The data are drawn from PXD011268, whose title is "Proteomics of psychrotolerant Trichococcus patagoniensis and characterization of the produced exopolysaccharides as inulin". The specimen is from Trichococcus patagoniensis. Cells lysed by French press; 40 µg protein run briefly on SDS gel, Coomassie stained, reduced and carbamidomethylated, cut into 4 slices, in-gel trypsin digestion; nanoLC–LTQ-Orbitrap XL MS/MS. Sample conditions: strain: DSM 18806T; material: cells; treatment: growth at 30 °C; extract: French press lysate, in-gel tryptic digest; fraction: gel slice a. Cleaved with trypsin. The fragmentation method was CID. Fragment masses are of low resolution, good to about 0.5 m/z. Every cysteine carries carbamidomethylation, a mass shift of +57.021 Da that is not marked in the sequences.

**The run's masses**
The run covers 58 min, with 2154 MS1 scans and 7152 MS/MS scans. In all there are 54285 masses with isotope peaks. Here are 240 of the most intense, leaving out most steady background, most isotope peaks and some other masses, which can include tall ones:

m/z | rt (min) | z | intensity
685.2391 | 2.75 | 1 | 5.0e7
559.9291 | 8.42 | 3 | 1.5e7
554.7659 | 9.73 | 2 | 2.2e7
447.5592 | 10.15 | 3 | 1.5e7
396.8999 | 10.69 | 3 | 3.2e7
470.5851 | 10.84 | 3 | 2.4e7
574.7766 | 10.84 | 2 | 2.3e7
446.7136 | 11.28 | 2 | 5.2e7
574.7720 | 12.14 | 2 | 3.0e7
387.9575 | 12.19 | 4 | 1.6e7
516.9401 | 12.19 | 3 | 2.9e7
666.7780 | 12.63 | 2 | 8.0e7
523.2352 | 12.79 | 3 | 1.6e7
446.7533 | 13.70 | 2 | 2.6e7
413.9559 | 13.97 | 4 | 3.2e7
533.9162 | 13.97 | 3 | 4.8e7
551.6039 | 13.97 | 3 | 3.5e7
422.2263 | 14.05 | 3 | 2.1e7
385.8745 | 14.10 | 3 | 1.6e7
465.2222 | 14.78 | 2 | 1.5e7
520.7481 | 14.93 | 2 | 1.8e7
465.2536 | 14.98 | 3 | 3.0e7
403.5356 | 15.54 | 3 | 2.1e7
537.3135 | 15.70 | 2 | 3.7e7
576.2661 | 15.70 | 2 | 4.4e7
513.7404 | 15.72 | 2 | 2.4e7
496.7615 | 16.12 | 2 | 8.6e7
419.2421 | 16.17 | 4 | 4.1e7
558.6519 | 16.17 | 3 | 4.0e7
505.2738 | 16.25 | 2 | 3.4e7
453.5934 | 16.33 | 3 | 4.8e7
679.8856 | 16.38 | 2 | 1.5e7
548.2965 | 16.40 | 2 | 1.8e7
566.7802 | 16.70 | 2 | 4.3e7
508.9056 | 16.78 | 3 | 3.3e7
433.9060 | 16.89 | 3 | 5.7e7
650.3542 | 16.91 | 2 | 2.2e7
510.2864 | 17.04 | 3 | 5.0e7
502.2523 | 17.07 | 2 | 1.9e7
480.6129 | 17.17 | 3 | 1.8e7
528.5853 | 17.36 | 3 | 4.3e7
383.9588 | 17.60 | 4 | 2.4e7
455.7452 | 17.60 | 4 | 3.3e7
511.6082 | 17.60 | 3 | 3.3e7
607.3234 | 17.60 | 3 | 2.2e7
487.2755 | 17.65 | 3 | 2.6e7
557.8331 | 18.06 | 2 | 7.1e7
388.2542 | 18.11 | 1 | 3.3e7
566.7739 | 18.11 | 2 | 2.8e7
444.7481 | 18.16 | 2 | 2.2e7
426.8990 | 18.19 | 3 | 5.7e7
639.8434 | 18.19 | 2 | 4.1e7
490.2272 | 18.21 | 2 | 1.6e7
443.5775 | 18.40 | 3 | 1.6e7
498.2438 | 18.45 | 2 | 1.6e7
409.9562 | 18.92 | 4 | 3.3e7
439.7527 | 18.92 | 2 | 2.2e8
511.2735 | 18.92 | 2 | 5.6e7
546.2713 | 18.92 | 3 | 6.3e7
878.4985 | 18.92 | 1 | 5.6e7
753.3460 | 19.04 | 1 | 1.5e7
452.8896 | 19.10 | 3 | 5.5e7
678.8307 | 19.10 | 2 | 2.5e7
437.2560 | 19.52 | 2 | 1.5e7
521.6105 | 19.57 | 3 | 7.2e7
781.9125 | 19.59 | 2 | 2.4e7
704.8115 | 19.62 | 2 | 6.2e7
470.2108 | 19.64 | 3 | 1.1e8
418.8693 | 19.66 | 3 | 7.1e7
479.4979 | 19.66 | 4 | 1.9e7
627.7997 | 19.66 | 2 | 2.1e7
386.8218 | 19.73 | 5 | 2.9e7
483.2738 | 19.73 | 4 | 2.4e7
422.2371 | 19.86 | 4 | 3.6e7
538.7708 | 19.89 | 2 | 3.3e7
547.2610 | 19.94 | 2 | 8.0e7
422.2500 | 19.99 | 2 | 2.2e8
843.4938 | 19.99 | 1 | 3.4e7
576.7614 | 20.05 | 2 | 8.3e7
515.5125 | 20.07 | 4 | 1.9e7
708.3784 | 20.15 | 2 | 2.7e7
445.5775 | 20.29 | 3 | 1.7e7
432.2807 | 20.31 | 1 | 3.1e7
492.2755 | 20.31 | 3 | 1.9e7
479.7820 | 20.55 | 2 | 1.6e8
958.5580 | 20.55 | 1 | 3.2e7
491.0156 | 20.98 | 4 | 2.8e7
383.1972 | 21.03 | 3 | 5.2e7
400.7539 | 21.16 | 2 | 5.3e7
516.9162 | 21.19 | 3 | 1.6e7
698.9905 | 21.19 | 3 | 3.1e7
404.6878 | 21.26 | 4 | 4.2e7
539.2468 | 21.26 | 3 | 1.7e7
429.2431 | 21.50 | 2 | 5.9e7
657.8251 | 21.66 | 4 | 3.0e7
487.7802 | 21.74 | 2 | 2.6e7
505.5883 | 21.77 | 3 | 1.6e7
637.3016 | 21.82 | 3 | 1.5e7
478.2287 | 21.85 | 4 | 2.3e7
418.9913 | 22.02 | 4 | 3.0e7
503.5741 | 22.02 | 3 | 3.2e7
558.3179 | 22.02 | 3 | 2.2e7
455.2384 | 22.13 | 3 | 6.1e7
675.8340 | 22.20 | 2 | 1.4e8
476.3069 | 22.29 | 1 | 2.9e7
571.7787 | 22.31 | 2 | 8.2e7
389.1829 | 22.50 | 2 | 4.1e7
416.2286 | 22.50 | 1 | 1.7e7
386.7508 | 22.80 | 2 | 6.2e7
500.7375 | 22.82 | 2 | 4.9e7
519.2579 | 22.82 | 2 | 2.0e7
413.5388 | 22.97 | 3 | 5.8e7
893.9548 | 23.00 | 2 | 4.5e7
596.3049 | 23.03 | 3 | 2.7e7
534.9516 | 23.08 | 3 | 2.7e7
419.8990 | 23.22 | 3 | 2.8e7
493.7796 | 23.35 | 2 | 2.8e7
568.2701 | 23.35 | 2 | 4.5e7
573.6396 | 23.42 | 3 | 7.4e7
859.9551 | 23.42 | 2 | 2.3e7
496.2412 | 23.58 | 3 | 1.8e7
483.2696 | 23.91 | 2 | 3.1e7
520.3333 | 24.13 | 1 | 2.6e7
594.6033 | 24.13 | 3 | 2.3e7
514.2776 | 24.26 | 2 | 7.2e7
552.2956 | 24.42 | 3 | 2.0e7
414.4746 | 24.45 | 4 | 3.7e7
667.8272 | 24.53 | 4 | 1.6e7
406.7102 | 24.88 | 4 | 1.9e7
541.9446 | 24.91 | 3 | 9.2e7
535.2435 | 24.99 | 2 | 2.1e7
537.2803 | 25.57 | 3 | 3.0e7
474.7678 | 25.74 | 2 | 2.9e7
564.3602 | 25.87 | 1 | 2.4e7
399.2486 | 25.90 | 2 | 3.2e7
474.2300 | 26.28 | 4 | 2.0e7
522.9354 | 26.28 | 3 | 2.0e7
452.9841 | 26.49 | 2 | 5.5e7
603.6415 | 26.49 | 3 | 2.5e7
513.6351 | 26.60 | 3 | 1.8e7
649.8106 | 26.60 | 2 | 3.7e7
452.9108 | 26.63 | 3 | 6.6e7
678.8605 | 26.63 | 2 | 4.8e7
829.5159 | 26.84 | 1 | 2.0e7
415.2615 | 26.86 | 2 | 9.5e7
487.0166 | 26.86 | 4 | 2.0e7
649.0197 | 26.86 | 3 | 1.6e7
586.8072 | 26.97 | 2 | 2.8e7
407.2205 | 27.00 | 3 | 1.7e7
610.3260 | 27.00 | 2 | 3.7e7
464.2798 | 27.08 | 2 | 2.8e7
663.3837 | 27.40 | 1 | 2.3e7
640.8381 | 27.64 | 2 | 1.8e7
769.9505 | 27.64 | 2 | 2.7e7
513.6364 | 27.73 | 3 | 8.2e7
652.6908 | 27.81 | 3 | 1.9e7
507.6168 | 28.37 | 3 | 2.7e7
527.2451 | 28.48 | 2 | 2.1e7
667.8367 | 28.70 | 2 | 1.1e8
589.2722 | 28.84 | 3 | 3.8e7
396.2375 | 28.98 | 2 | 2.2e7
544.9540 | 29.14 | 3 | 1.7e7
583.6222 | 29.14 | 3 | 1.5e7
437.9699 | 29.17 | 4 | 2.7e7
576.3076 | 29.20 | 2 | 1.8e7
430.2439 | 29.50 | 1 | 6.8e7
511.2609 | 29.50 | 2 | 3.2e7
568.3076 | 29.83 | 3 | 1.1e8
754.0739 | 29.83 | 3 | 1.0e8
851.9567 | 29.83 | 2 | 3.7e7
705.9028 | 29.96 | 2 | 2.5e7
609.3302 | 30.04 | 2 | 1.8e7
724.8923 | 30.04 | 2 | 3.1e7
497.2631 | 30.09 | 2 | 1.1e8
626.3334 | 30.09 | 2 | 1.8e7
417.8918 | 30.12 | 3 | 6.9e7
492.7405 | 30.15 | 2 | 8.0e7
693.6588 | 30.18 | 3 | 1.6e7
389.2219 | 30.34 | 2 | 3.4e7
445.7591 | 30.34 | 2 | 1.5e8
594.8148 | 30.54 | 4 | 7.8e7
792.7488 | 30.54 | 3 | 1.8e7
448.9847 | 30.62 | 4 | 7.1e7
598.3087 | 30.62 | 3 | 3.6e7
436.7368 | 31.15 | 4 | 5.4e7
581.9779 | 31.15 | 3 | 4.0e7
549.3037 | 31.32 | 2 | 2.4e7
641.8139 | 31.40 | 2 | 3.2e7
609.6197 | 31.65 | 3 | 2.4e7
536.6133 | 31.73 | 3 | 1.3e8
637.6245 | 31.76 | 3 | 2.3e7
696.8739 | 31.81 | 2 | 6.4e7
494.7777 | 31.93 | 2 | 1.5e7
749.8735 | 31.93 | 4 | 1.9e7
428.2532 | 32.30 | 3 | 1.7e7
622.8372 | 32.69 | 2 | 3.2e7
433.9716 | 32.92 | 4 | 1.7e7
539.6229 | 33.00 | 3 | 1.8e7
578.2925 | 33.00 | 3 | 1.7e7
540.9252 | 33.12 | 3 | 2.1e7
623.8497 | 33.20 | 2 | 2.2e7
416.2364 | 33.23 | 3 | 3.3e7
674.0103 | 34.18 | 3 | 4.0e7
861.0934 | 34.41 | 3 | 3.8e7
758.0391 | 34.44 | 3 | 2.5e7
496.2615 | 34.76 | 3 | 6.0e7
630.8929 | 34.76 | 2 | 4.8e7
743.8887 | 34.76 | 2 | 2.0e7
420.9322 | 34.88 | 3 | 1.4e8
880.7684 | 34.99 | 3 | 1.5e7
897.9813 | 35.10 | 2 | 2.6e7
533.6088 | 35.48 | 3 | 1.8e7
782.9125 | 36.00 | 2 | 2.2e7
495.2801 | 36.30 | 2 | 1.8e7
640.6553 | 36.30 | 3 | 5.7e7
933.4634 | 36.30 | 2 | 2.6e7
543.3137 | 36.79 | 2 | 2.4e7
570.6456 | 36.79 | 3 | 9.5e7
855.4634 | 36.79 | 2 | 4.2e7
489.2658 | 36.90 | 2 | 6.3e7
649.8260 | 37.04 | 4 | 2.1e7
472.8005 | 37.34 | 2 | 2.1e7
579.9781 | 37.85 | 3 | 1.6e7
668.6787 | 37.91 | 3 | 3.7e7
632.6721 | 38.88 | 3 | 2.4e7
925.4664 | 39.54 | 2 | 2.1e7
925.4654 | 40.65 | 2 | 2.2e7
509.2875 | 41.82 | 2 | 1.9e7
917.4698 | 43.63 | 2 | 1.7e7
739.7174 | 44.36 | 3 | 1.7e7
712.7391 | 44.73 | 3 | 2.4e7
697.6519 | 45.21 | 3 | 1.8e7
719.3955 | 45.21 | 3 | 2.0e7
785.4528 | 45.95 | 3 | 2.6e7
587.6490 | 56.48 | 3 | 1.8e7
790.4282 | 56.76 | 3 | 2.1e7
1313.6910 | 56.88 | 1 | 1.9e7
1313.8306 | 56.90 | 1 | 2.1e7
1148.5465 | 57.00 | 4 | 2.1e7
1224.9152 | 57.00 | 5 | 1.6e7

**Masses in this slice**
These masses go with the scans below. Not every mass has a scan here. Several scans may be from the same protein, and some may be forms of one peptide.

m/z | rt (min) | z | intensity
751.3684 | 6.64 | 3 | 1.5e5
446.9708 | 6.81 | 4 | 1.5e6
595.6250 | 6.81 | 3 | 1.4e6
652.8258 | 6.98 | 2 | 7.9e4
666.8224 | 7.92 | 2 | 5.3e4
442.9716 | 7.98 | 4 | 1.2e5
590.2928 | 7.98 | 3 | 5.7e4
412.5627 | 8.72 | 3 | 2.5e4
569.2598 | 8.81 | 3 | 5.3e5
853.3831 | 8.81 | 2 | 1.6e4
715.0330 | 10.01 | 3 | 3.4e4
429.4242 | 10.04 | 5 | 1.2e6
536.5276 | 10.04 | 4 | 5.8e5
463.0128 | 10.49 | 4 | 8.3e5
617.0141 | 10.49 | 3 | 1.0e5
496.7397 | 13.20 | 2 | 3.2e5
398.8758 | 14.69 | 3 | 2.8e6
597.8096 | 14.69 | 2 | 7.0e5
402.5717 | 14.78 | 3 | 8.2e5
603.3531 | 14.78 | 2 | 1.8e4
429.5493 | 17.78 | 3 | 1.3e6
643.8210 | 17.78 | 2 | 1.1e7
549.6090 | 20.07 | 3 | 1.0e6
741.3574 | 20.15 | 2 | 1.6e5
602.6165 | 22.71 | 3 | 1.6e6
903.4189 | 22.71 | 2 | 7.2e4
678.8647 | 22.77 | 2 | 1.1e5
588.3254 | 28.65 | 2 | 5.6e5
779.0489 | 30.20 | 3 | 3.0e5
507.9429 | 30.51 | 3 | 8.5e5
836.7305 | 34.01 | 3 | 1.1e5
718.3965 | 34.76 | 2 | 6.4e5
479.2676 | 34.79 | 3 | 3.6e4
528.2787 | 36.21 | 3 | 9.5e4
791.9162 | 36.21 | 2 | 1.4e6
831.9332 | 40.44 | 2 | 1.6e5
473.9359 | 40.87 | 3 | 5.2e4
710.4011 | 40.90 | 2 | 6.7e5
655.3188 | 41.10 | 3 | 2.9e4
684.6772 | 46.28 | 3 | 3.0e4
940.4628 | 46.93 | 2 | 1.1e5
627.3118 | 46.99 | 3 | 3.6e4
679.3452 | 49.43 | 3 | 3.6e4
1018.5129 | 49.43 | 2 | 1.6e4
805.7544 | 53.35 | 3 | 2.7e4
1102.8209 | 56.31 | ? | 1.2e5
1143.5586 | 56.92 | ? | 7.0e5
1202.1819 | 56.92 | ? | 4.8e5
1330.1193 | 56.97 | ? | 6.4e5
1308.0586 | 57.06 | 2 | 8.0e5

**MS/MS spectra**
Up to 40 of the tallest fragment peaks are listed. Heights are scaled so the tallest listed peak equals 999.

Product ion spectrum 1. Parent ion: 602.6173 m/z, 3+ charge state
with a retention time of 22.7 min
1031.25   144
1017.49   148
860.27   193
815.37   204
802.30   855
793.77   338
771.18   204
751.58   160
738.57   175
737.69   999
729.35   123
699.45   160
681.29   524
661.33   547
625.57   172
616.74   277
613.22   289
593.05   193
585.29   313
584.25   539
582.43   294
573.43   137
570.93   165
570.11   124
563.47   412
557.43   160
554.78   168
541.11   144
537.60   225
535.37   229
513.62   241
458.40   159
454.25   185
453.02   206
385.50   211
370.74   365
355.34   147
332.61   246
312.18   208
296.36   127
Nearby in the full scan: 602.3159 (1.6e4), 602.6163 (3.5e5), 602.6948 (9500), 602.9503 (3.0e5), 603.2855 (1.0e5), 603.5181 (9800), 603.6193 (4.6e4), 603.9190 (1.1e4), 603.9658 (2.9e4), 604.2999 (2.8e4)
What each peak is:
y4: 563.47
y11++: 681.29
y12++: 737.69
y13++: 802.30
y14++: 860.27
y13-H2O++: 793.77
Likeliest peptide: SDEIEKINDQAMEQR
Confidence: very high, 99%
Source protein: DNA gyrase subunit A (gyrA, A0A2T5IIJ2)

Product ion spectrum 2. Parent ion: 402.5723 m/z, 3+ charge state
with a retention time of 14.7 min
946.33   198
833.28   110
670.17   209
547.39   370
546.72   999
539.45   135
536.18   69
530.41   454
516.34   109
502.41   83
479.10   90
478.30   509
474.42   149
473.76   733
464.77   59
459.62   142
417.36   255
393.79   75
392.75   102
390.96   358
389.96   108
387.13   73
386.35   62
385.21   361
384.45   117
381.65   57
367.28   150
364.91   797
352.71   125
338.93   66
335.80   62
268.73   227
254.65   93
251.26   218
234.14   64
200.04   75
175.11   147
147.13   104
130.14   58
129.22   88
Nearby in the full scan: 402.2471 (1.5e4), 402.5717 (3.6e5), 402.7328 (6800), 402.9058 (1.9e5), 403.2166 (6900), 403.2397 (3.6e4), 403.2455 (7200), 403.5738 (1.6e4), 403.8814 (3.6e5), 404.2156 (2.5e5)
What each peak is:
y1: 147.13
y4: 502.41
y6: 670.17
y6++: 335.80
y8++: 478.30
y9++: 546.72
y9+++: 364.91
b4: 536.18
b4++: 268.73
b6++: 352.71
b7: 833.28
b7++: 417.36
b8: 946.33
b8++: 473.76
b9++: 530.41
b3-NH3: 389.96
b8-H2O++: 464.77
Likeliest peptide: LHREPAEIIK
Confidence: very high, 99%
Source protein: Translation initiation factor IF-2 (infB, A0A2T5IKA0)

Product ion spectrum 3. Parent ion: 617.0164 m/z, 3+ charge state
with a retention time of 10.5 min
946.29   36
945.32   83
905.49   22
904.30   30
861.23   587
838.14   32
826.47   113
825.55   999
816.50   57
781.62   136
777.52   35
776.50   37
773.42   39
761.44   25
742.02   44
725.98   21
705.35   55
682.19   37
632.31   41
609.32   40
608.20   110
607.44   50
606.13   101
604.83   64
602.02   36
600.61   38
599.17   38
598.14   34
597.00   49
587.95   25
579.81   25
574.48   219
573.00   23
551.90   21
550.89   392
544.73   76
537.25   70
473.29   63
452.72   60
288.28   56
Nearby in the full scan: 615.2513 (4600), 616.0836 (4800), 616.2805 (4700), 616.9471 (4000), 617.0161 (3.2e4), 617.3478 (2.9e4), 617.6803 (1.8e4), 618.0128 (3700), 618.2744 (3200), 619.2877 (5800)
What each peak is:
y2: 288.28
y5: 632.31
y8: 945.32
y8++: 473.29
y9++: 537.25
y10++: 606.13
y15++: 825.55
y15+++: 550.89
y16++: 861.23
y16+++: 574.48
b8: 776.50
b9++: 452.72
b15++: 781.62
b16++: 838.14
y8 isotope: 946.29
Likeliest peptide: KAPATGIHKPTDKSELR
Confidence: very high, 99%
Source protein: Translation initiation factor IF-2 (infB, A0A2T5IKA0)

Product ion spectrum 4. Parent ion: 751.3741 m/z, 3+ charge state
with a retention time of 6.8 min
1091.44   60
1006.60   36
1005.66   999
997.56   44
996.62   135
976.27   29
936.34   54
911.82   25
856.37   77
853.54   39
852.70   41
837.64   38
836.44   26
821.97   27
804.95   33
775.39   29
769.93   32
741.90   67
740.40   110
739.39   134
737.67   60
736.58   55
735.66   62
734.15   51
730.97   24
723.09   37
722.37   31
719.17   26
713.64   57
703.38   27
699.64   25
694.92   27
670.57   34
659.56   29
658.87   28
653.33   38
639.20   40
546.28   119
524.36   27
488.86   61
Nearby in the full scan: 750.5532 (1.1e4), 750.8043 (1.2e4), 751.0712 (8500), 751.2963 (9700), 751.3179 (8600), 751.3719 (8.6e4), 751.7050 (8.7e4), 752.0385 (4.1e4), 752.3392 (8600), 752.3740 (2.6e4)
What each peak is:
y6: 703.38
y10: 1091.44
y10++: 546.28
y16++: 856.37
y19++: 1005.66
b9: 936.34
b15++: 775.39
y19-H2O++: 996.62
Likeliest peptide: NKPSNPSPNPKN(+0.98)GSENKGQTR
Confidence: high, 90%
Source protein: Translation initiation factor IF-2 (infB, A0A2T5IKA0)

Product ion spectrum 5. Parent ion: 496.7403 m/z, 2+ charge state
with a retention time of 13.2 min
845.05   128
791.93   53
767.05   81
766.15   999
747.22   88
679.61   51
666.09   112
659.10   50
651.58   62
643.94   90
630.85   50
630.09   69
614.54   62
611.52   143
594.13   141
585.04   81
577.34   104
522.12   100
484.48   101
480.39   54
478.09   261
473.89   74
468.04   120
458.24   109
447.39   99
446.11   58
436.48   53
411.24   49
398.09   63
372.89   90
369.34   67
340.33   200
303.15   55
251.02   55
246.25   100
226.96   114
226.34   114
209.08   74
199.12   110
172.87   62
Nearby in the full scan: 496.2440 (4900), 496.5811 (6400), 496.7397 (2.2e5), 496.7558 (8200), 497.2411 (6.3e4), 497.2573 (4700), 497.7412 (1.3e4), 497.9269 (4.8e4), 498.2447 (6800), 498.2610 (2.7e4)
What each peak is:
y2: 246.25
y4: 522.12
y6: 766.15
b2: 226.96
b6: 747.22
b2-H2O: 209.08
a2: 199.12
y6 isotope: 767.05
Likeliest peptide: LIDEM(+15.99)EAR
Confidence: high, 95%
Source protein: DNA translocase FtsK (C8U37_10727, A0A2T5ILK2)

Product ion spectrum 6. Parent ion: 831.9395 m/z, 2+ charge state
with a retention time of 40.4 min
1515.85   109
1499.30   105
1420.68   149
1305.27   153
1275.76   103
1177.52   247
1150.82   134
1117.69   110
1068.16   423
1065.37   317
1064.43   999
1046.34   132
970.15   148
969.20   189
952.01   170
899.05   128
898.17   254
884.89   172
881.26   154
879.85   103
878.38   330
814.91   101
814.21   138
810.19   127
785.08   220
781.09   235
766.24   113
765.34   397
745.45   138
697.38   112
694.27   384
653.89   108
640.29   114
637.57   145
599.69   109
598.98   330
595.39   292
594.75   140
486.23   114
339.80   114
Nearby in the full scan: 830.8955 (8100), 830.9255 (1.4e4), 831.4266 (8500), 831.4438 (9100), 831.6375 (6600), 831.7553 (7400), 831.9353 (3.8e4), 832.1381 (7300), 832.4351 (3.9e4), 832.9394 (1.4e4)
What each peak is:
y5: 595.39
y6: 694.27
y7: 765.34
y8: 878.38
y10: 1064.43
y11: 1177.52
y13: 1420.68
b4: 486.23
b5: 598.98
b7: 785.08
b8: 898.17
b9: 969.20
b10: 1068.16
y10-H2O: 1046.34
b8-NH3: 881.26
y7 isotope: 766.24
b8 isotope: 899.05
b9 isotope: 970.15
y10 isotope: 1065.37
Likeliest peptide: IEDQLGELAVYDGLK
Confidence: very high, 99%
Source protein: Enolase (eno, A0A2T5IN80)

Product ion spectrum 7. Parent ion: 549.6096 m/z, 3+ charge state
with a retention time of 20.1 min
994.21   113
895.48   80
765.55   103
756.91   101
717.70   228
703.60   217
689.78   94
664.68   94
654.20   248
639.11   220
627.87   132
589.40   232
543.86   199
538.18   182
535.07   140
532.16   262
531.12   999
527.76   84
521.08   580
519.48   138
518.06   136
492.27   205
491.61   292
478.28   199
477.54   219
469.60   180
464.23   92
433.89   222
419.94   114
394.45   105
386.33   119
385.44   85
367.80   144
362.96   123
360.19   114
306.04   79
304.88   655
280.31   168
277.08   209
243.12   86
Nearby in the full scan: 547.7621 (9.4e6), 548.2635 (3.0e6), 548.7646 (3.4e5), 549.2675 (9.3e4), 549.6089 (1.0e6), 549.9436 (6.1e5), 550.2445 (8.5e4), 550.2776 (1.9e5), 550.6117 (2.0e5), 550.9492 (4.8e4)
What each peak is: no ion series assigned
Likeliest peptide: no reliable match

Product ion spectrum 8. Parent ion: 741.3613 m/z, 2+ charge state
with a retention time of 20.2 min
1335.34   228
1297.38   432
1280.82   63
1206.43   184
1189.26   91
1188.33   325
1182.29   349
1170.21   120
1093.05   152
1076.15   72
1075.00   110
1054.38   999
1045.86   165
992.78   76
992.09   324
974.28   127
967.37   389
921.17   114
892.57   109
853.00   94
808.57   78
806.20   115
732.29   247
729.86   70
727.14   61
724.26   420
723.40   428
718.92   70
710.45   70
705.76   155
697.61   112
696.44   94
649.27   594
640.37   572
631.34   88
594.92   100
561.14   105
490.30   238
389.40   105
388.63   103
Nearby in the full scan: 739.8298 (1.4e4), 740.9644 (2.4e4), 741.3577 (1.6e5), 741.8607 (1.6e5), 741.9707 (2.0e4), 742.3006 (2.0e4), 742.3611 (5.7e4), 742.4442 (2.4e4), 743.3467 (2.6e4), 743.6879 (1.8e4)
What each peak is:
y4: 490.30
y5: 561.14
y6: 724.26
y8: 967.37
y9: 1054.38
y10: 1182.29
y11: 1297.38
y11++: 649.27
y12++: 705.76
b8: 921.17
b9: 992.09
b11: 1206.43
b12: 1335.34
y11-H2O++: 640.37
b9-H2O: 974.28
b11-H2O: 1188.33
parent-H2O++: 732.29
b11-H2O isotope: 1189.26
Likeliest peptide: AIDQSNEYATIEK
Confidence: very high, 99%
Source protein: DNA translocase FtsK (C8U37_10727, A0A2T5ILK2)

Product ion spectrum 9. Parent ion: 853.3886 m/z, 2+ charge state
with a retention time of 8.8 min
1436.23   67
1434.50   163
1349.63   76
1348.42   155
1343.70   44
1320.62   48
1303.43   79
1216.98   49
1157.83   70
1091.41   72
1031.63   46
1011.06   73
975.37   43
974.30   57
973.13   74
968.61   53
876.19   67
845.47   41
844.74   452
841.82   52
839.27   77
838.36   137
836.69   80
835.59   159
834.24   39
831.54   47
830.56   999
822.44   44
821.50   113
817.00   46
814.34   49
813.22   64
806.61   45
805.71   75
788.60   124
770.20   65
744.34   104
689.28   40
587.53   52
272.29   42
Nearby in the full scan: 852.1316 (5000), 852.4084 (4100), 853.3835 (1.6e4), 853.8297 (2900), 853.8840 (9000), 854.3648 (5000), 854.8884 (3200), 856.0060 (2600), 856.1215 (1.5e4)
What each peak is:
y2: 272.29
y8: 788.60
y13: 1348.42
b13: 1320.62
b14: 1434.50
y8-H2O: 770.20
b13-NH3: 1303.43
a10: 1091.41
y14-H2O++ or y14-NH3++: 744.34
parent-H2O++: 844.74
Likeliest peptide: SNRPS(+27.99)YGQNSGGSNPR
Confidence: very low, 25%
Other possibilities: S(+27.99)NRPSYGQNSGGSNPR (very low, 10%)
Source protein: Translation initiation factor IF-2 (infB, A0A2T5IKA0), if the peptide is right

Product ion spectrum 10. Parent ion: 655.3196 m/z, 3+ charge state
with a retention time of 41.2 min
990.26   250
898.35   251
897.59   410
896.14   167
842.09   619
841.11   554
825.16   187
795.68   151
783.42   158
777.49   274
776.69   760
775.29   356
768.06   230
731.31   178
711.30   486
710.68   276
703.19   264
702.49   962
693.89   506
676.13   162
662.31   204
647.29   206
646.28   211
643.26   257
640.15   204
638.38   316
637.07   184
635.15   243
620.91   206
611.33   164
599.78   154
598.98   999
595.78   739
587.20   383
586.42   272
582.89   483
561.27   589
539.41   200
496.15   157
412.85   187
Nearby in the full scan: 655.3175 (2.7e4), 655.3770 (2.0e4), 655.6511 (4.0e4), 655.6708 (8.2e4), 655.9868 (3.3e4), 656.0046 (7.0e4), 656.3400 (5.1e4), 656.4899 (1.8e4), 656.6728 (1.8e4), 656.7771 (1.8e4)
What each peak is:
y6: 646.28
y7: 775.29
y13++: 711.30
y14++: 776.69
y15++: 841.11
y15+++: 561.27
y16++: 897.59
y16+++: 598.98
b7: 702.49
b11++: 595.78
b11-H2O++: 586.42
Likeliest peptide: VAIEMASPFGWEHYAGAK
Confidence: high, 90%
Source protein: Transketolase (C8U37_11147, A0A2T5IJH5)

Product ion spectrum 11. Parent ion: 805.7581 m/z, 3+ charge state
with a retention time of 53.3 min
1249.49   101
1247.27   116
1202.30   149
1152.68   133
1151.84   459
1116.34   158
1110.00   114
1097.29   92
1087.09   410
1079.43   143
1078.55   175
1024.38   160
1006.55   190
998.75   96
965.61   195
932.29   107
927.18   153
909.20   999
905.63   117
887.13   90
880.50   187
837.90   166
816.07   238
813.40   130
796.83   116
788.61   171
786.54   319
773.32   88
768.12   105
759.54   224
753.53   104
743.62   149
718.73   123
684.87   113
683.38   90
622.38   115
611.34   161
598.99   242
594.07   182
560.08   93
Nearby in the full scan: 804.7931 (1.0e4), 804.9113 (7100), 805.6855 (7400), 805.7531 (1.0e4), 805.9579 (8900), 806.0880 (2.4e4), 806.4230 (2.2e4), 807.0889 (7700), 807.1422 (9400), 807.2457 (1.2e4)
What each peak is:
y13++: 759.54
y14++: 816.07
y16++: 909.20
y17++: 965.61
y19++: 1087.09
y20++: 1151.84
y15++ or b8-H2O: 880.50
Likeliest peptide: IEDQLGELAVYDGLKSFYNLK
Confidence: high, 90%
Source protein: Enolase (eno, A0A2T5IN80)

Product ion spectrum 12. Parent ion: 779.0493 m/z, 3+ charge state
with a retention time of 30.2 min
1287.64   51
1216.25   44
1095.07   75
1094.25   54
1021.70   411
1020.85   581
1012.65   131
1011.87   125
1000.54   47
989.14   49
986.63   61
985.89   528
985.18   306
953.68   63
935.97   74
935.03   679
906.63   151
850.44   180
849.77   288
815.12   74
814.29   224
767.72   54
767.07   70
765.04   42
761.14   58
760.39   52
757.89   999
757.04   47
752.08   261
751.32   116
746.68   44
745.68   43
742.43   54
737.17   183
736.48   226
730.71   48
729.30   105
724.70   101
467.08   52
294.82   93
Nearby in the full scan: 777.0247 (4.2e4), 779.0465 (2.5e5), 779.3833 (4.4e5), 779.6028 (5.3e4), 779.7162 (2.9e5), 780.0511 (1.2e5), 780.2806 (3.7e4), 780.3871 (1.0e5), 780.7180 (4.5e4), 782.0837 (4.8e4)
What each peak is: no ion series assigned
Likeliest peptide: no confident match

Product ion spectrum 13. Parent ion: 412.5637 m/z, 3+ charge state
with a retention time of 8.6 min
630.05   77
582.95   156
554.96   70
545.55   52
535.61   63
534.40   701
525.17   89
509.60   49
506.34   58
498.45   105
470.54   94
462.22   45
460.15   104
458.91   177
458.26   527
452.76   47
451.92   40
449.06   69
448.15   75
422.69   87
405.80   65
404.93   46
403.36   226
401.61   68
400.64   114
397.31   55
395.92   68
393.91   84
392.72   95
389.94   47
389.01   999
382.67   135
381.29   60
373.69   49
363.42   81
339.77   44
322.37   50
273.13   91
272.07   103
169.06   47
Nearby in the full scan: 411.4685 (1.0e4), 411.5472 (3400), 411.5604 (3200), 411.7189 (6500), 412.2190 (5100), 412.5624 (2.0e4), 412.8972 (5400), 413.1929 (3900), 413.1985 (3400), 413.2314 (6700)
What each peak is:
y8++: 448.15
y10++: 534.40
y11++: 582.95
b2: 169.06
y6++ or y3: 363.42
b8++ or y11+++: 389.01
Likeliest peptide: APATGIHKPTDK
Confidence: very high, 99%
Source protein: Translation initiation factor IF-2 (infB, A0A2T5IKA0)

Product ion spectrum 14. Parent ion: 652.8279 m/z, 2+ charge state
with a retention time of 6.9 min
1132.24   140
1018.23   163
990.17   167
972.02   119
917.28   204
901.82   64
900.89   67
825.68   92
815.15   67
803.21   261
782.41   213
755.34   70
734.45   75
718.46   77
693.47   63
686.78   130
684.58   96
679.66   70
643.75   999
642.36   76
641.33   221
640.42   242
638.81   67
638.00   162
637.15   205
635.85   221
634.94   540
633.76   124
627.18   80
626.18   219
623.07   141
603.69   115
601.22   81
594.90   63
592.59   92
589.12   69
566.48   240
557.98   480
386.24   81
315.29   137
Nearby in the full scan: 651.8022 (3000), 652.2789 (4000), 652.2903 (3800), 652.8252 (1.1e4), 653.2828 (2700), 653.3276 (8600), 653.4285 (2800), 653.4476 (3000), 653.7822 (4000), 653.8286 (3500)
What each peak is:
y4: 386.24
y6: 601.22
y8: 803.21
y9: 917.28
y10: 1018.23
y11: 1132.24
y11++: 566.48
b10: 990.17
y11-H2O++: 557.98
parent-H2O++: 643.75
Likeliest peptide: TANTNTTTNAPAK
Confidence: very high, 99%
Source protein: Translation initiation factor IF-2 (infB, A0A2T5IKA0)

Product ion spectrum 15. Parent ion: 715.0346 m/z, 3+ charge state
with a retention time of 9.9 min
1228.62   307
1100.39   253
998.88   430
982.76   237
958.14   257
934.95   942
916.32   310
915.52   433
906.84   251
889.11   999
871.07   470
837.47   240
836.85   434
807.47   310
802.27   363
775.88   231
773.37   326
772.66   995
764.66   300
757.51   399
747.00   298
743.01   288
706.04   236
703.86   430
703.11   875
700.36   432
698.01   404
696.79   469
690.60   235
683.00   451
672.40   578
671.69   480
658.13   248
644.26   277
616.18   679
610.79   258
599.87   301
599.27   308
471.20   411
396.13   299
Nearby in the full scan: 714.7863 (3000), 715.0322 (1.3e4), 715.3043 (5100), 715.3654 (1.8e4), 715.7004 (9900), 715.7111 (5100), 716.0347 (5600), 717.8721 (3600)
What each peak is:
y4: 471.20
y5: 599.27
y8: 915.52
y14++: 764.66
b5: 616.18
b6: 703.11
b7: 802.27
b10: 1100.39
b11: 1228.62
b12++: 658.13
b14++: 772.66
b15++: 836.85
b17++: 934.95
b18++: 998.88
y12++ or y18+++: 671.69
Likeliest peptide: MNRVDSVSPNKSNDKPVQK
Confidence: very high, 99%
Source protein: Translation initiation factor IF-2 (infB, A0A2T5IKA0)

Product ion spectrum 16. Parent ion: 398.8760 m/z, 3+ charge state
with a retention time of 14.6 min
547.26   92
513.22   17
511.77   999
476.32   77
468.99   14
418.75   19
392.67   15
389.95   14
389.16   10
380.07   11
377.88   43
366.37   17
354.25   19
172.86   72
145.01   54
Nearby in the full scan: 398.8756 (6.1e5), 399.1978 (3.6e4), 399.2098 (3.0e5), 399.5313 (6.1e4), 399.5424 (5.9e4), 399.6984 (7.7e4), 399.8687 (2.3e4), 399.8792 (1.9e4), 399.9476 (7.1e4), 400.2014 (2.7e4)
What each peak is:
y8++: 476.32
y9++: 511.77
y10++: 547.26
b2: 172.86
a2: 145.01
Likeliest peptide: TAADEYAIKGR
Confidence: very high, 99%
Source protein: DNA gyrase subunit A (gyrA, A0A2T5IIJ2)

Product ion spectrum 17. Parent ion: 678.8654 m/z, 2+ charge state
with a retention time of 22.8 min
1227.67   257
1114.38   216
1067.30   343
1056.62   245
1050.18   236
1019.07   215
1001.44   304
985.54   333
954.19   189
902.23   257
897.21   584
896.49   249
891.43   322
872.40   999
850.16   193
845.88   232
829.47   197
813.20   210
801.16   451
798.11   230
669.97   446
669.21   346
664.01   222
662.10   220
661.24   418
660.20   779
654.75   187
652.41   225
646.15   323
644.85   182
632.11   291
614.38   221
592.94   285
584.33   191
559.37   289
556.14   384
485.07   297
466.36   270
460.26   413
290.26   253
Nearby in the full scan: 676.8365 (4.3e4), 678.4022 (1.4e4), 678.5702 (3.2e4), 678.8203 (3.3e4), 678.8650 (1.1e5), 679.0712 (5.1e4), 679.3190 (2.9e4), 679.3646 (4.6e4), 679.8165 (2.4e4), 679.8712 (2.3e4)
What each peak is:
y2: 290.26
y4: 460.26
y5: 559.37
y7: 801.16
y8: 872.40
y9: 985.54
y10: 1056.62
y11++: 592.94
b5: 485.07
b6: 556.14
b8: 798.11
b9: 897.21
b10: 954.19
b11: 1067.30
parent-H2O++: 669.97
Likeliest peptide: TAQAIANQVGIDR
Confidence: very high, 99%
Source protein: Copper-exporting P-type ATPase (C8U37_1256, A0A2T5IAT8)

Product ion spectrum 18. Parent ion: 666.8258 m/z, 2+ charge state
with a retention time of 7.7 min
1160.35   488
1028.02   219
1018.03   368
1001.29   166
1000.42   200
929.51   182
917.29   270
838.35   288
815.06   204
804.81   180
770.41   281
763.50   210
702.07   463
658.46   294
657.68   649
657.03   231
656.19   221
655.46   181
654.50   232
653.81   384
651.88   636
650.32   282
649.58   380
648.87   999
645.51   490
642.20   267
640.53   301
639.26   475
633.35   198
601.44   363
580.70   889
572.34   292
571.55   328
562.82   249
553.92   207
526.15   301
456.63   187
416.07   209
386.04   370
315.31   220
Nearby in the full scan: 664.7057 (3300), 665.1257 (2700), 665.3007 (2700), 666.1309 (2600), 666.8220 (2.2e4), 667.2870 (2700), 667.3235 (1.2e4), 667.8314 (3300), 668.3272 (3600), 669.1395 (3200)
Compared with scan 14, this peptide measures about 28.00 Da heavier. Shared peaks include that scan's y4, y6 and y9. Shifted by that mass, divided by the ion's charge: that scan's b10 to 1018.03, y11 to 1160.35, y11++ to 580.70.
What each peak is:
y4: 386.04
y6: 601.44
y7: 702.07
y9: 917.29
y11: 1160.35
y11++: 580.70
b4: 416.07
b10: 1018.03
b8-H2O: 815.06
parent-H2O++: 657.68
Likeliest peptide: TANT(+27.99)NTTTNAPAK
Confidence: high, 85%
Source protein: Translation initiation factor IF-2 (infB, A0A2T5IKA0)

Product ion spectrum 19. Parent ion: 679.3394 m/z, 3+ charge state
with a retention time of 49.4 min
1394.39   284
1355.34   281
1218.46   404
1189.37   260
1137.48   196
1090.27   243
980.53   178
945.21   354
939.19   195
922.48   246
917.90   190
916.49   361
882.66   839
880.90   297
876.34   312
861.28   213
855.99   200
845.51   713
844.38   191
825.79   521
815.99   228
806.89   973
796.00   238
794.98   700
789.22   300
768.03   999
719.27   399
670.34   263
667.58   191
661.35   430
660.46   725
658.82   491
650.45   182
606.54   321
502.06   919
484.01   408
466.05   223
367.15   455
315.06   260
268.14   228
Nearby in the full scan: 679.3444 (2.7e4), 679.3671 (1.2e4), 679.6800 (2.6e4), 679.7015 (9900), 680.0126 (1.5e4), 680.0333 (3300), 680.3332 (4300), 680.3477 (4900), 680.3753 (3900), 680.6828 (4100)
What each peak is:
y6: 719.27
y14++: 768.03
y16++: 882.66
y17++: 939.19
b5: 502.06
b10: 1090.27
b12: 1218.46
b15++: 789.22
b18++: 945.21
b13-H2O++: 650.45
Likeliest peptide: ASIMVPNDYVGAVMEIAQK
Confidence: high, 90%
Source protein: Elongation factor 4 (lepA, A0A2T5ILN8)

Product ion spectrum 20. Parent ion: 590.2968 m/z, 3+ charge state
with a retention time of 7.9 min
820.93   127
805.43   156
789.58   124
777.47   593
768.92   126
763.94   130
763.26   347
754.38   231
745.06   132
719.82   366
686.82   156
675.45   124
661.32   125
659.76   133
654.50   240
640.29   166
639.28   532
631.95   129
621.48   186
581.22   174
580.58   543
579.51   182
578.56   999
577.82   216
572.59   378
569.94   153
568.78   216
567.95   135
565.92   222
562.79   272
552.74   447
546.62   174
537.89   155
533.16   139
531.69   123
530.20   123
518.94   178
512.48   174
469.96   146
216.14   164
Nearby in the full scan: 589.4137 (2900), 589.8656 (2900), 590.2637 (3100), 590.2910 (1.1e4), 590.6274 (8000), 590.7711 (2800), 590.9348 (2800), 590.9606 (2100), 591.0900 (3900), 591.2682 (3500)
What each peak is:
y6: 639.28
y10++: 533.16
y12++: 654.50
y13++: 719.82
y14++: 777.47
y14+++: 518.94
y15+++: 552.74
b2: 216.14
b10++: 565.92
b14++: 763.26
b14-H2O++: 754.38
y6 isotope: 640.29
Likeliest peptide: NTDMKNKPSNPSPNPK
Confidence: high, 90%
Source protein: Translation initiation factor IF-2 (infB, A0A2T5IKA0)

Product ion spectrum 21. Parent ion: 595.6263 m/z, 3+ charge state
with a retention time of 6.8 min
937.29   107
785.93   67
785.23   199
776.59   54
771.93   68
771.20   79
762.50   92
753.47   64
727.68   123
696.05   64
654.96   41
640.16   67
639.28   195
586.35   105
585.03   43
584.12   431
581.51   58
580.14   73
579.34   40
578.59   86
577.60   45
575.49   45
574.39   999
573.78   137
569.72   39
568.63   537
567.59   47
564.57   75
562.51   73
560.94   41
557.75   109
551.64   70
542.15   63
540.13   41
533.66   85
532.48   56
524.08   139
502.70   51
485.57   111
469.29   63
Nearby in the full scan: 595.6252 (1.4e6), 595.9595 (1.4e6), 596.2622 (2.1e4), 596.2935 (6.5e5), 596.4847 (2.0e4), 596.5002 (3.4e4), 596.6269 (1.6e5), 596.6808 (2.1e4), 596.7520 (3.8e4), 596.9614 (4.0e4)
Against scan 20, the neutral mass is about 15.99 Da heavier. The peaks in common include that scan's y6 and y10++. Shifted by that mass, divided by the ion's charge: scan 20's b10++ to 573.78, y13++ to 727.68, y14++ to 785.23, y15+++ to 557.75.
What each peak is:
y5: 542.15
y6: 639.28
y7: 753.47
y9: 937.29
y9++: 469.29
y10++: 533.66
y13++: 727.68
y13+++: 485.57
y14++: 785.23
y15+++: 557.75
b10++: 573.78
b14-H2O++: 762.50
y6 isotope: 640.16
Likeliest peptide: NTDM(+15.99)KNKPSNPSPNPK
Confidence: very high, 99%
Source protein: Translation initiation factor IF-2 (infB, A0A2T5IKA0)

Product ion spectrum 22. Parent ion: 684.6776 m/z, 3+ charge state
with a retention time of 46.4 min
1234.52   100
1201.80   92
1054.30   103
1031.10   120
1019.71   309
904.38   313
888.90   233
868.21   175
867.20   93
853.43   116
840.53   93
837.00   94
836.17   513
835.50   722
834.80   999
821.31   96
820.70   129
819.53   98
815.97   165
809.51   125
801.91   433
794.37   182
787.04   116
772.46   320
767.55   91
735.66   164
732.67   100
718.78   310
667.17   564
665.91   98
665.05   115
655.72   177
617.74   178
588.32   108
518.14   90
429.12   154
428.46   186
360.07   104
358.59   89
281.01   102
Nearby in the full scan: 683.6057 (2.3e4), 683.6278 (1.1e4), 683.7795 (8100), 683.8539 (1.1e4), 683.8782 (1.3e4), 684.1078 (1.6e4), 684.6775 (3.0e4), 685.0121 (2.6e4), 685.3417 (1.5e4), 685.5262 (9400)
What each peak is:
y5: 588.32
b5: 518.14
b12: 1234.52
b12++: 617.74
b13++: 667.17
b14++: 732.67
Likeliest peptide: ASIM(+15.99)VPNDYVGAVMEIAQK
Confidence: low, 60%
Source protein: Elongation factor 4 (lepA, A0A2T5ILN8), if the peptide is right

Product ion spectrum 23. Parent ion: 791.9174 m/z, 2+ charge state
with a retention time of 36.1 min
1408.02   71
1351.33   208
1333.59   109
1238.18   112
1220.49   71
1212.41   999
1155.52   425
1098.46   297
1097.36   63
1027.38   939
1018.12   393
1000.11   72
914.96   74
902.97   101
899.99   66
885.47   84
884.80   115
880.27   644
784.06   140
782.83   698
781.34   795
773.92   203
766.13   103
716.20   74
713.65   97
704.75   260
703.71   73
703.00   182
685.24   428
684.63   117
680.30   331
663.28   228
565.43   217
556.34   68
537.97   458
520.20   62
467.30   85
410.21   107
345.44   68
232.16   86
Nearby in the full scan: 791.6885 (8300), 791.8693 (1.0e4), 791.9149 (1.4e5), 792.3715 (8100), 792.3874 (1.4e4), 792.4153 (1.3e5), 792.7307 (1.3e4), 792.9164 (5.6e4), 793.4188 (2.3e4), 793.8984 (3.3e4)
What each peak is:
y2: 232.16
y5: 565.43
y6: 680.30
y7: 781.34
y8: 880.27
y9: 1027.38
y10: 1098.46
y11: 1155.52
y12: 1212.41
y14++: 713.65
b7: 556.34
b8: 703.00
b11: 1018.12
b14: 1351.33
y14-H2O++: 704.75
b5-H2O: 410.21
b6-H2O: 467.30
b7-H2O: 537.97
b8-H2O: 685.24
b10-H2O: 885.47
b13-H2O: 1220.49
b14-H2O: 1333.59
y13++ or y6-NH3: 663.28
parent-H2O++: 782.83
Likeliest peptide: VGTIGGAFVTDGYIGR
Confidence: very high, 99%
Source protein: Translation initiation factor IF-2 (infB, A0A2T5IKA0)

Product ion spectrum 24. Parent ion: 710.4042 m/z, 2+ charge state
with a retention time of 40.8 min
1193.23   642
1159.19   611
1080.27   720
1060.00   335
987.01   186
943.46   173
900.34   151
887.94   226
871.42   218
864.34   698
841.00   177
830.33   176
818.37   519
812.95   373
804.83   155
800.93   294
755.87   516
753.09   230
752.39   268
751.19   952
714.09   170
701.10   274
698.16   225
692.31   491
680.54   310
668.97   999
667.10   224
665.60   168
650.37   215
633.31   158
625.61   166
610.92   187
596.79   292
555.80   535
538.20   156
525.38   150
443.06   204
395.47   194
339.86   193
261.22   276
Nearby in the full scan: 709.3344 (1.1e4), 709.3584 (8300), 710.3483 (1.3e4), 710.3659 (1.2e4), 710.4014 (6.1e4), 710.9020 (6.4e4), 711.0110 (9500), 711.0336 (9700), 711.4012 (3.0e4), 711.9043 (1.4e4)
What each peak is:
y6: 751.19
y7: 864.34
y9: 1080.27
y10: 1193.23
b3: 339.86
b6: 668.97
b10: 1159.19
b5-H2O: 538.20
parent-H2O++: 701.10
y6 isotope: 752.39
Likeliest peptide: IIISELPYMVNK
Confidence: high, 90%
Source protein: DNA gyrase subunit A (gyrA, A0A2T5IIJ2)

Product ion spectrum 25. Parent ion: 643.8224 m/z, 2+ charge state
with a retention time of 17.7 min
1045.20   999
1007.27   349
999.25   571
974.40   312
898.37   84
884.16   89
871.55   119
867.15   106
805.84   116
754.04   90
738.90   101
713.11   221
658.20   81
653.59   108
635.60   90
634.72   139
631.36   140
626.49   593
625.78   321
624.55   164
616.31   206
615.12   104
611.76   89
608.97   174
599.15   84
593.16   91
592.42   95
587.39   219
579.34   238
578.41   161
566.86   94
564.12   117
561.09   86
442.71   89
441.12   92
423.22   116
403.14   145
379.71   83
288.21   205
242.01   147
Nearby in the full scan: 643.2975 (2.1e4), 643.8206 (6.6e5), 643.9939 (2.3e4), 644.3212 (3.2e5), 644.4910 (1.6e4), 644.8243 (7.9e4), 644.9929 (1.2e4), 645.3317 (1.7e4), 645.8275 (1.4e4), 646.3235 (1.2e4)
What each peak is:
y2: 288.21
y3: 403.14
y5: 616.31
y8: 974.40
y9: 1045.20
y10++: 587.39
b2: 242.01
b8: 884.16
b9: 999.25
y5-NH3: 599.15
parent-H2O++: 634.72
Likeliest peptide: IQADNENVDIR
Confidence: very high, 99%
Source protein: Translation initiation factor IF-2 (infB, A0A2T5IKA0)

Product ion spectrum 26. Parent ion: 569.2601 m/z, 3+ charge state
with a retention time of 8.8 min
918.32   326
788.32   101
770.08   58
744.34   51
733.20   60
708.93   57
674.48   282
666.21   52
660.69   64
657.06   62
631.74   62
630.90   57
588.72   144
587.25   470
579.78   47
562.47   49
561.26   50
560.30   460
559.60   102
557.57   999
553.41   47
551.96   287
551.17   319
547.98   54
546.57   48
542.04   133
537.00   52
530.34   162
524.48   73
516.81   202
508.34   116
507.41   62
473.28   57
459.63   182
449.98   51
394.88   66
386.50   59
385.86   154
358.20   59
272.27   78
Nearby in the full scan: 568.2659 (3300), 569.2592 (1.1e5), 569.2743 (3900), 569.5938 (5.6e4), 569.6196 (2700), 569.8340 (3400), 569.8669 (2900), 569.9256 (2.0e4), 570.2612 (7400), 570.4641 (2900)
What each peak is:
y2: 272.27
y4: 473.28
y5: 530.34
y6: 587.25
y7: 674.48
y8: 788.32
y8++: 394.88
b3: 358.20
b6: 733.20
b8: 918.32
b8++: 459.63
b9++: 516.81
b10++: 560.30
b11++: 588.72
b13++: 660.69
b10-H2O++: 551.17
Likeliest peptide: SNRPS(+27.99)YGQNSGGSNPR
Confidence: low, 55%
Other possibilities: S(+27.99)NRPSYGQNSGGSNPR (very low, 30%)
Source protein: Translation initiation factor IF-2 (infB, A0A2T5IKA0)

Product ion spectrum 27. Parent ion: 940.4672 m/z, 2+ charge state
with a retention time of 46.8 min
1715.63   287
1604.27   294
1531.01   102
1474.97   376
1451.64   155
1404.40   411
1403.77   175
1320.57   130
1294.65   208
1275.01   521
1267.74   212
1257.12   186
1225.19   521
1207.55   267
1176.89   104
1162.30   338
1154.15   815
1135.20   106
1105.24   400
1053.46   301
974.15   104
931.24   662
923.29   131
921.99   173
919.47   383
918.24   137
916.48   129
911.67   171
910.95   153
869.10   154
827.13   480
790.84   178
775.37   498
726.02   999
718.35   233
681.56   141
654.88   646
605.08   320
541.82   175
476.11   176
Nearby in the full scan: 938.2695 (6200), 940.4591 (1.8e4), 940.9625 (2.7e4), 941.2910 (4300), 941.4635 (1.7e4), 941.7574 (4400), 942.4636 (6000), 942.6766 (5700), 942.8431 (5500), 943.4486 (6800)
What each peak is:
y4: 476.11
y5: 605.08
y6: 718.35
y7: 775.37
y9: 1053.46
y10: 1154.15
y11: 1225.19
y13: 1451.64
y14++: 790.84
b5: 541.82
b6: 654.88
b8: 827.13
b10: 1105.24
b11: 1162.30
b13: 1404.40
b15: 1604.27
b16-H2O: 1715.63
b7 or y13++: 726.02
parent-H2O++: 931.24
Likeliest peptide: DALELLATDYGIEAEEK
Confidence: very high, 99%
Source protein: Translation initiation factor IF-2 (infB, A0A2T5IKA0)

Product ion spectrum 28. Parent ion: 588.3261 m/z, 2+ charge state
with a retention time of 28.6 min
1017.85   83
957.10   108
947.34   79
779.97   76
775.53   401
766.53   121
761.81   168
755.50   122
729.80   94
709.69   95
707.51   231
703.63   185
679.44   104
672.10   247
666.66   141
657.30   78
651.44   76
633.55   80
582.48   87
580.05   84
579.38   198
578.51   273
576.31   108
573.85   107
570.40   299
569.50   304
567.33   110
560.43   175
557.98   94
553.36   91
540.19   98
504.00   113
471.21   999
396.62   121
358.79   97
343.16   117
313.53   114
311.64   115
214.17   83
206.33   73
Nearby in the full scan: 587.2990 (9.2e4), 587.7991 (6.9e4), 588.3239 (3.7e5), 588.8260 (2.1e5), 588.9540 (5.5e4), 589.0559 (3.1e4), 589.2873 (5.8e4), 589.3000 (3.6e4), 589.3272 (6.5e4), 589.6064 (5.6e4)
What each peak is: no ion series assigned
Likeliest peptide: no confident match

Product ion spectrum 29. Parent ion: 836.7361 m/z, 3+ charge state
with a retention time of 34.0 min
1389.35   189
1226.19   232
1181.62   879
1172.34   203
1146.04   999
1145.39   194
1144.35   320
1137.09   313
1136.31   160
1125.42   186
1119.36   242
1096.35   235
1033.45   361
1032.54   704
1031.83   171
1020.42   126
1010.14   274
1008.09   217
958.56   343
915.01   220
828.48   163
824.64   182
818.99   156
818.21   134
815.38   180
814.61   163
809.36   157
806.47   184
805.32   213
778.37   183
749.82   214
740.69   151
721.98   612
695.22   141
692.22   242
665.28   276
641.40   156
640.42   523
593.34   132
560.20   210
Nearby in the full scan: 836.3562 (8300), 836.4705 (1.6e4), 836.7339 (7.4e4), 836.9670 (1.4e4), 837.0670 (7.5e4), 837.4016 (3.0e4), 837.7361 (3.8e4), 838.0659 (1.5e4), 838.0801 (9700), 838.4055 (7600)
What each peak is:
y5: 593.34
y6: 692.22
y9: 1010.14
y10: 1125.42
y11: 1226.19
y12: 1389.35
y12++: 695.22
y14++: 818.21
b8: 1020.42
b9: 1119.36
b9++: 560.20
b12++: 749.82
b13++: 778.37
b16++: 958.56
b17++: 1031.83
b18++: 1096.35
b19++: 1146.04
b20++: 1181.62
y14-H2O++: 809.36
b12-H2O++: 740.69
b19-H2O++: 1137.09
Likeliest peptide: FRELPETFVYTDGM(+15.99)NVM(+15.99)EVAK
Confidence: very high, 99%
Source protein: Translation initiation factor IF-2 (infB, A0A2T5IKA0)

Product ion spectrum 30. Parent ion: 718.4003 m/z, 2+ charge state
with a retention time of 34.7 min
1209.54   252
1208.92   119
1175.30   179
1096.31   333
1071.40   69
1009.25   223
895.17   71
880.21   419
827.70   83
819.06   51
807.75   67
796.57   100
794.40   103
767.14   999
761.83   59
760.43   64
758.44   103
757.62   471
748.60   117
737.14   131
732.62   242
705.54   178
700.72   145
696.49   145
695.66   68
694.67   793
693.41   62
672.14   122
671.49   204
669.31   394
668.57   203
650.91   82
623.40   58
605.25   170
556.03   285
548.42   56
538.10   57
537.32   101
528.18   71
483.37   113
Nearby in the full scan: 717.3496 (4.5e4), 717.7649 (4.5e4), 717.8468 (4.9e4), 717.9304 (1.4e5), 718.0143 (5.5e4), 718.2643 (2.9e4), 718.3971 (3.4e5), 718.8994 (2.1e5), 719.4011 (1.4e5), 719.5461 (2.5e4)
Against scan 24, this peptide measures about 15.99 Da heavier. Recurring here: that scan's b6. Shifted by that mass: that scan's b10 to 1175.30, y6 to 767.14, y7 to 880.21, y9 to 1096.31, y10 to 1209.54.
What each peak is:
y6: 767.14
y7: 880.21
y8: 1009.25
y9: 1096.31
y9++: 548.42
y10: 1209.54
y10++: 605.25
b5: 556.03
b6: 669.31
b10: 1175.30
a5: 528.18
Likeliest peptide: IIISELPYM(+15.99)VNK
Confidence: very high, 99%
Source protein: DNA gyrase subunit A (gyrA, A0A2T5IIJ2)

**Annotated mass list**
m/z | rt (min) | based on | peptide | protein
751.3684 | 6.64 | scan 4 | NKPSNPSPNPKN(+0.98)GSENKGQTR | infB
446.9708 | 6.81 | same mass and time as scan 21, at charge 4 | NTDM(+15.99)KNKPSNPSPNPK | infB
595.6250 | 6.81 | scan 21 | NTDM(+15.99)KNKPSNPSPNPK | infB
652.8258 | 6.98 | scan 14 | TANTNTTTNAPAK | infB
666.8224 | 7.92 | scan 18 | TANT(+27.99)NTTTNAPAK | infB
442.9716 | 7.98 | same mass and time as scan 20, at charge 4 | NTDMKNKPSNPSPNPK | infB
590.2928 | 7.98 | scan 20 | NTDMKNKPSNPSPNPK | infB
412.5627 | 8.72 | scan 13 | APATGIHKPTDK | infB
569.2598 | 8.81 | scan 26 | SNRPS(+27.99)YGQNSGGSNPR (site uncertain) | infB
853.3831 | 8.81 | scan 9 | SNRPS(+27.99)YGQNSGGSNPR (only a guess) | infB, if the peptide is right
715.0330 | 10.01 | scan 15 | MNRVDSVSPNKSNDKPVQK | infB
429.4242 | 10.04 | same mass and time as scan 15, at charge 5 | MNRVDSVSPNKSNDKPVQK | infB
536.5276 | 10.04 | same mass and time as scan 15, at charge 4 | MNRVDSVSPNKSNDKPVQK | infB
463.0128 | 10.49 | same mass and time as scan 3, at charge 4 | KAPATGIHKPTDKSELR | infB
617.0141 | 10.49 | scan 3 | KAPATGIHKPTDKSELR | infB
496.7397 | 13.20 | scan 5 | LIDEM(+15.99)EAR | DNA translocase FtsK (A0A2T5ILK2)
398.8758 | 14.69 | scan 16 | TAADEYAIKGR | gyrA
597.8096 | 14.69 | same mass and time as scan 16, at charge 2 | TAADEYAIKGR | gyrA
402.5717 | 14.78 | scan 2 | LHREPAEIIK | infB
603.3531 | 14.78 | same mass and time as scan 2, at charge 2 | LHREPAEIIK | infB
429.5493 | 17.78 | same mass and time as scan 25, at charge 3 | IQADNENVDIR | infB
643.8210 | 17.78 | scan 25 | IQADNENVDIR | infB
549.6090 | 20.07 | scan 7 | unknown | -
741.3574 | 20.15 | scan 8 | AIDQSNEYATIEK | DNA translocase FtsK (A0A2T5ILK2)
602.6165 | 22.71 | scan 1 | SDEIEKINDQAMEQR | gyrA
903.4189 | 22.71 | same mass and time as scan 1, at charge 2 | SDEIEKINDQAMEQR | gyrA
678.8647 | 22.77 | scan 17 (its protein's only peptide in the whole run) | TAQAIANQVGIDR | Copper-exporting P-type ATPase (A0A2T5IAT8) (rests on one peptide)
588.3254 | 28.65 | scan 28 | unknown | -
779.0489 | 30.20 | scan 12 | unknown | -
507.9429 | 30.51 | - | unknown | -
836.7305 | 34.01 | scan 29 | FRELPETFVYTDGM(+15.99)NVM(+15.99)EVAK | infB
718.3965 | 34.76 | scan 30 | IIISELPYM(+15.99)VNK | gyrA
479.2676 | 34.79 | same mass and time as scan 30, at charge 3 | IIISELPYM(+15.99)VNK | gyrA
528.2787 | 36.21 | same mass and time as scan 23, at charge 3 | VGTIGGAFVTDGYIGR | infB
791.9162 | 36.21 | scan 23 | VGTIGGAFVTDGYIGR | infB
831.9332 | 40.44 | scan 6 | IEDQLGELAVYDGLK | eno
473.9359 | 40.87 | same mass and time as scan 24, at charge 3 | IIISELPYMVNK | gyrA
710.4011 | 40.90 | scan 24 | IIISELPYMVNK | gyrA
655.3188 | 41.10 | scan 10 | VAIEMASPFGWEHYAGAK | Transketolase (A0A2T5IJH5)
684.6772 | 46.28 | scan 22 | ASIM(+15.99)VPNDYVGAVMEIAQK (uncertain) | lepA, if the peptide is right
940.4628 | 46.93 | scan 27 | DALELLATDYGIEAEEK | infB
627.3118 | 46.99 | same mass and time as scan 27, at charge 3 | DALELLATDYGIEAEEK | infB
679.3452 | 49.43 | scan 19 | ASIMVPNDYVGAVMEIAQK | lepA
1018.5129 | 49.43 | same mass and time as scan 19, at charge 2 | ASIMVPNDYVGAVMEIAQK | lepA
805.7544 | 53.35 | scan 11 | IEDQLGELAVYDGLKSFYNLK | eno
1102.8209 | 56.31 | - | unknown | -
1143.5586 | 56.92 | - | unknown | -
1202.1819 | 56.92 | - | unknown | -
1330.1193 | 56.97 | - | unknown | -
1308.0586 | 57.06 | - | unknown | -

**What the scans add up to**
- Scans 1, 16, 24 and 30: 3 peptides of DNA gyrase subunit A (gyrA, A0A2T5IIJ2). These scans cover residues 2-16, 263-274 and 728-738 of its 875 residues.
- Scans 2, 3, 4, 13, 14, 15, 18, 20, 21, 23, 25, 26, 27 and 29: 12 peptides of Translation initiation factor IF-2 (infB, A0A2T5IKA0). These scans cover residues 79-95, 97-122, 148-195, 231-251, 253-262, 280-296, 686-696 and 739-754 of its 817 residues. Scan 9 may belong here too.
- Scans 5 and 8: 2 peptides of DNA translocase FtsK (C8U37_10727, A0A2T5ILK2). These scans cover residues 357-369 and 783-790 of its 823 residues.
- Scans 6 and 11: 2 peptides of Enolase (eno, A0A2T5IN80). These scans cover residues 410-430 of its 432 residues.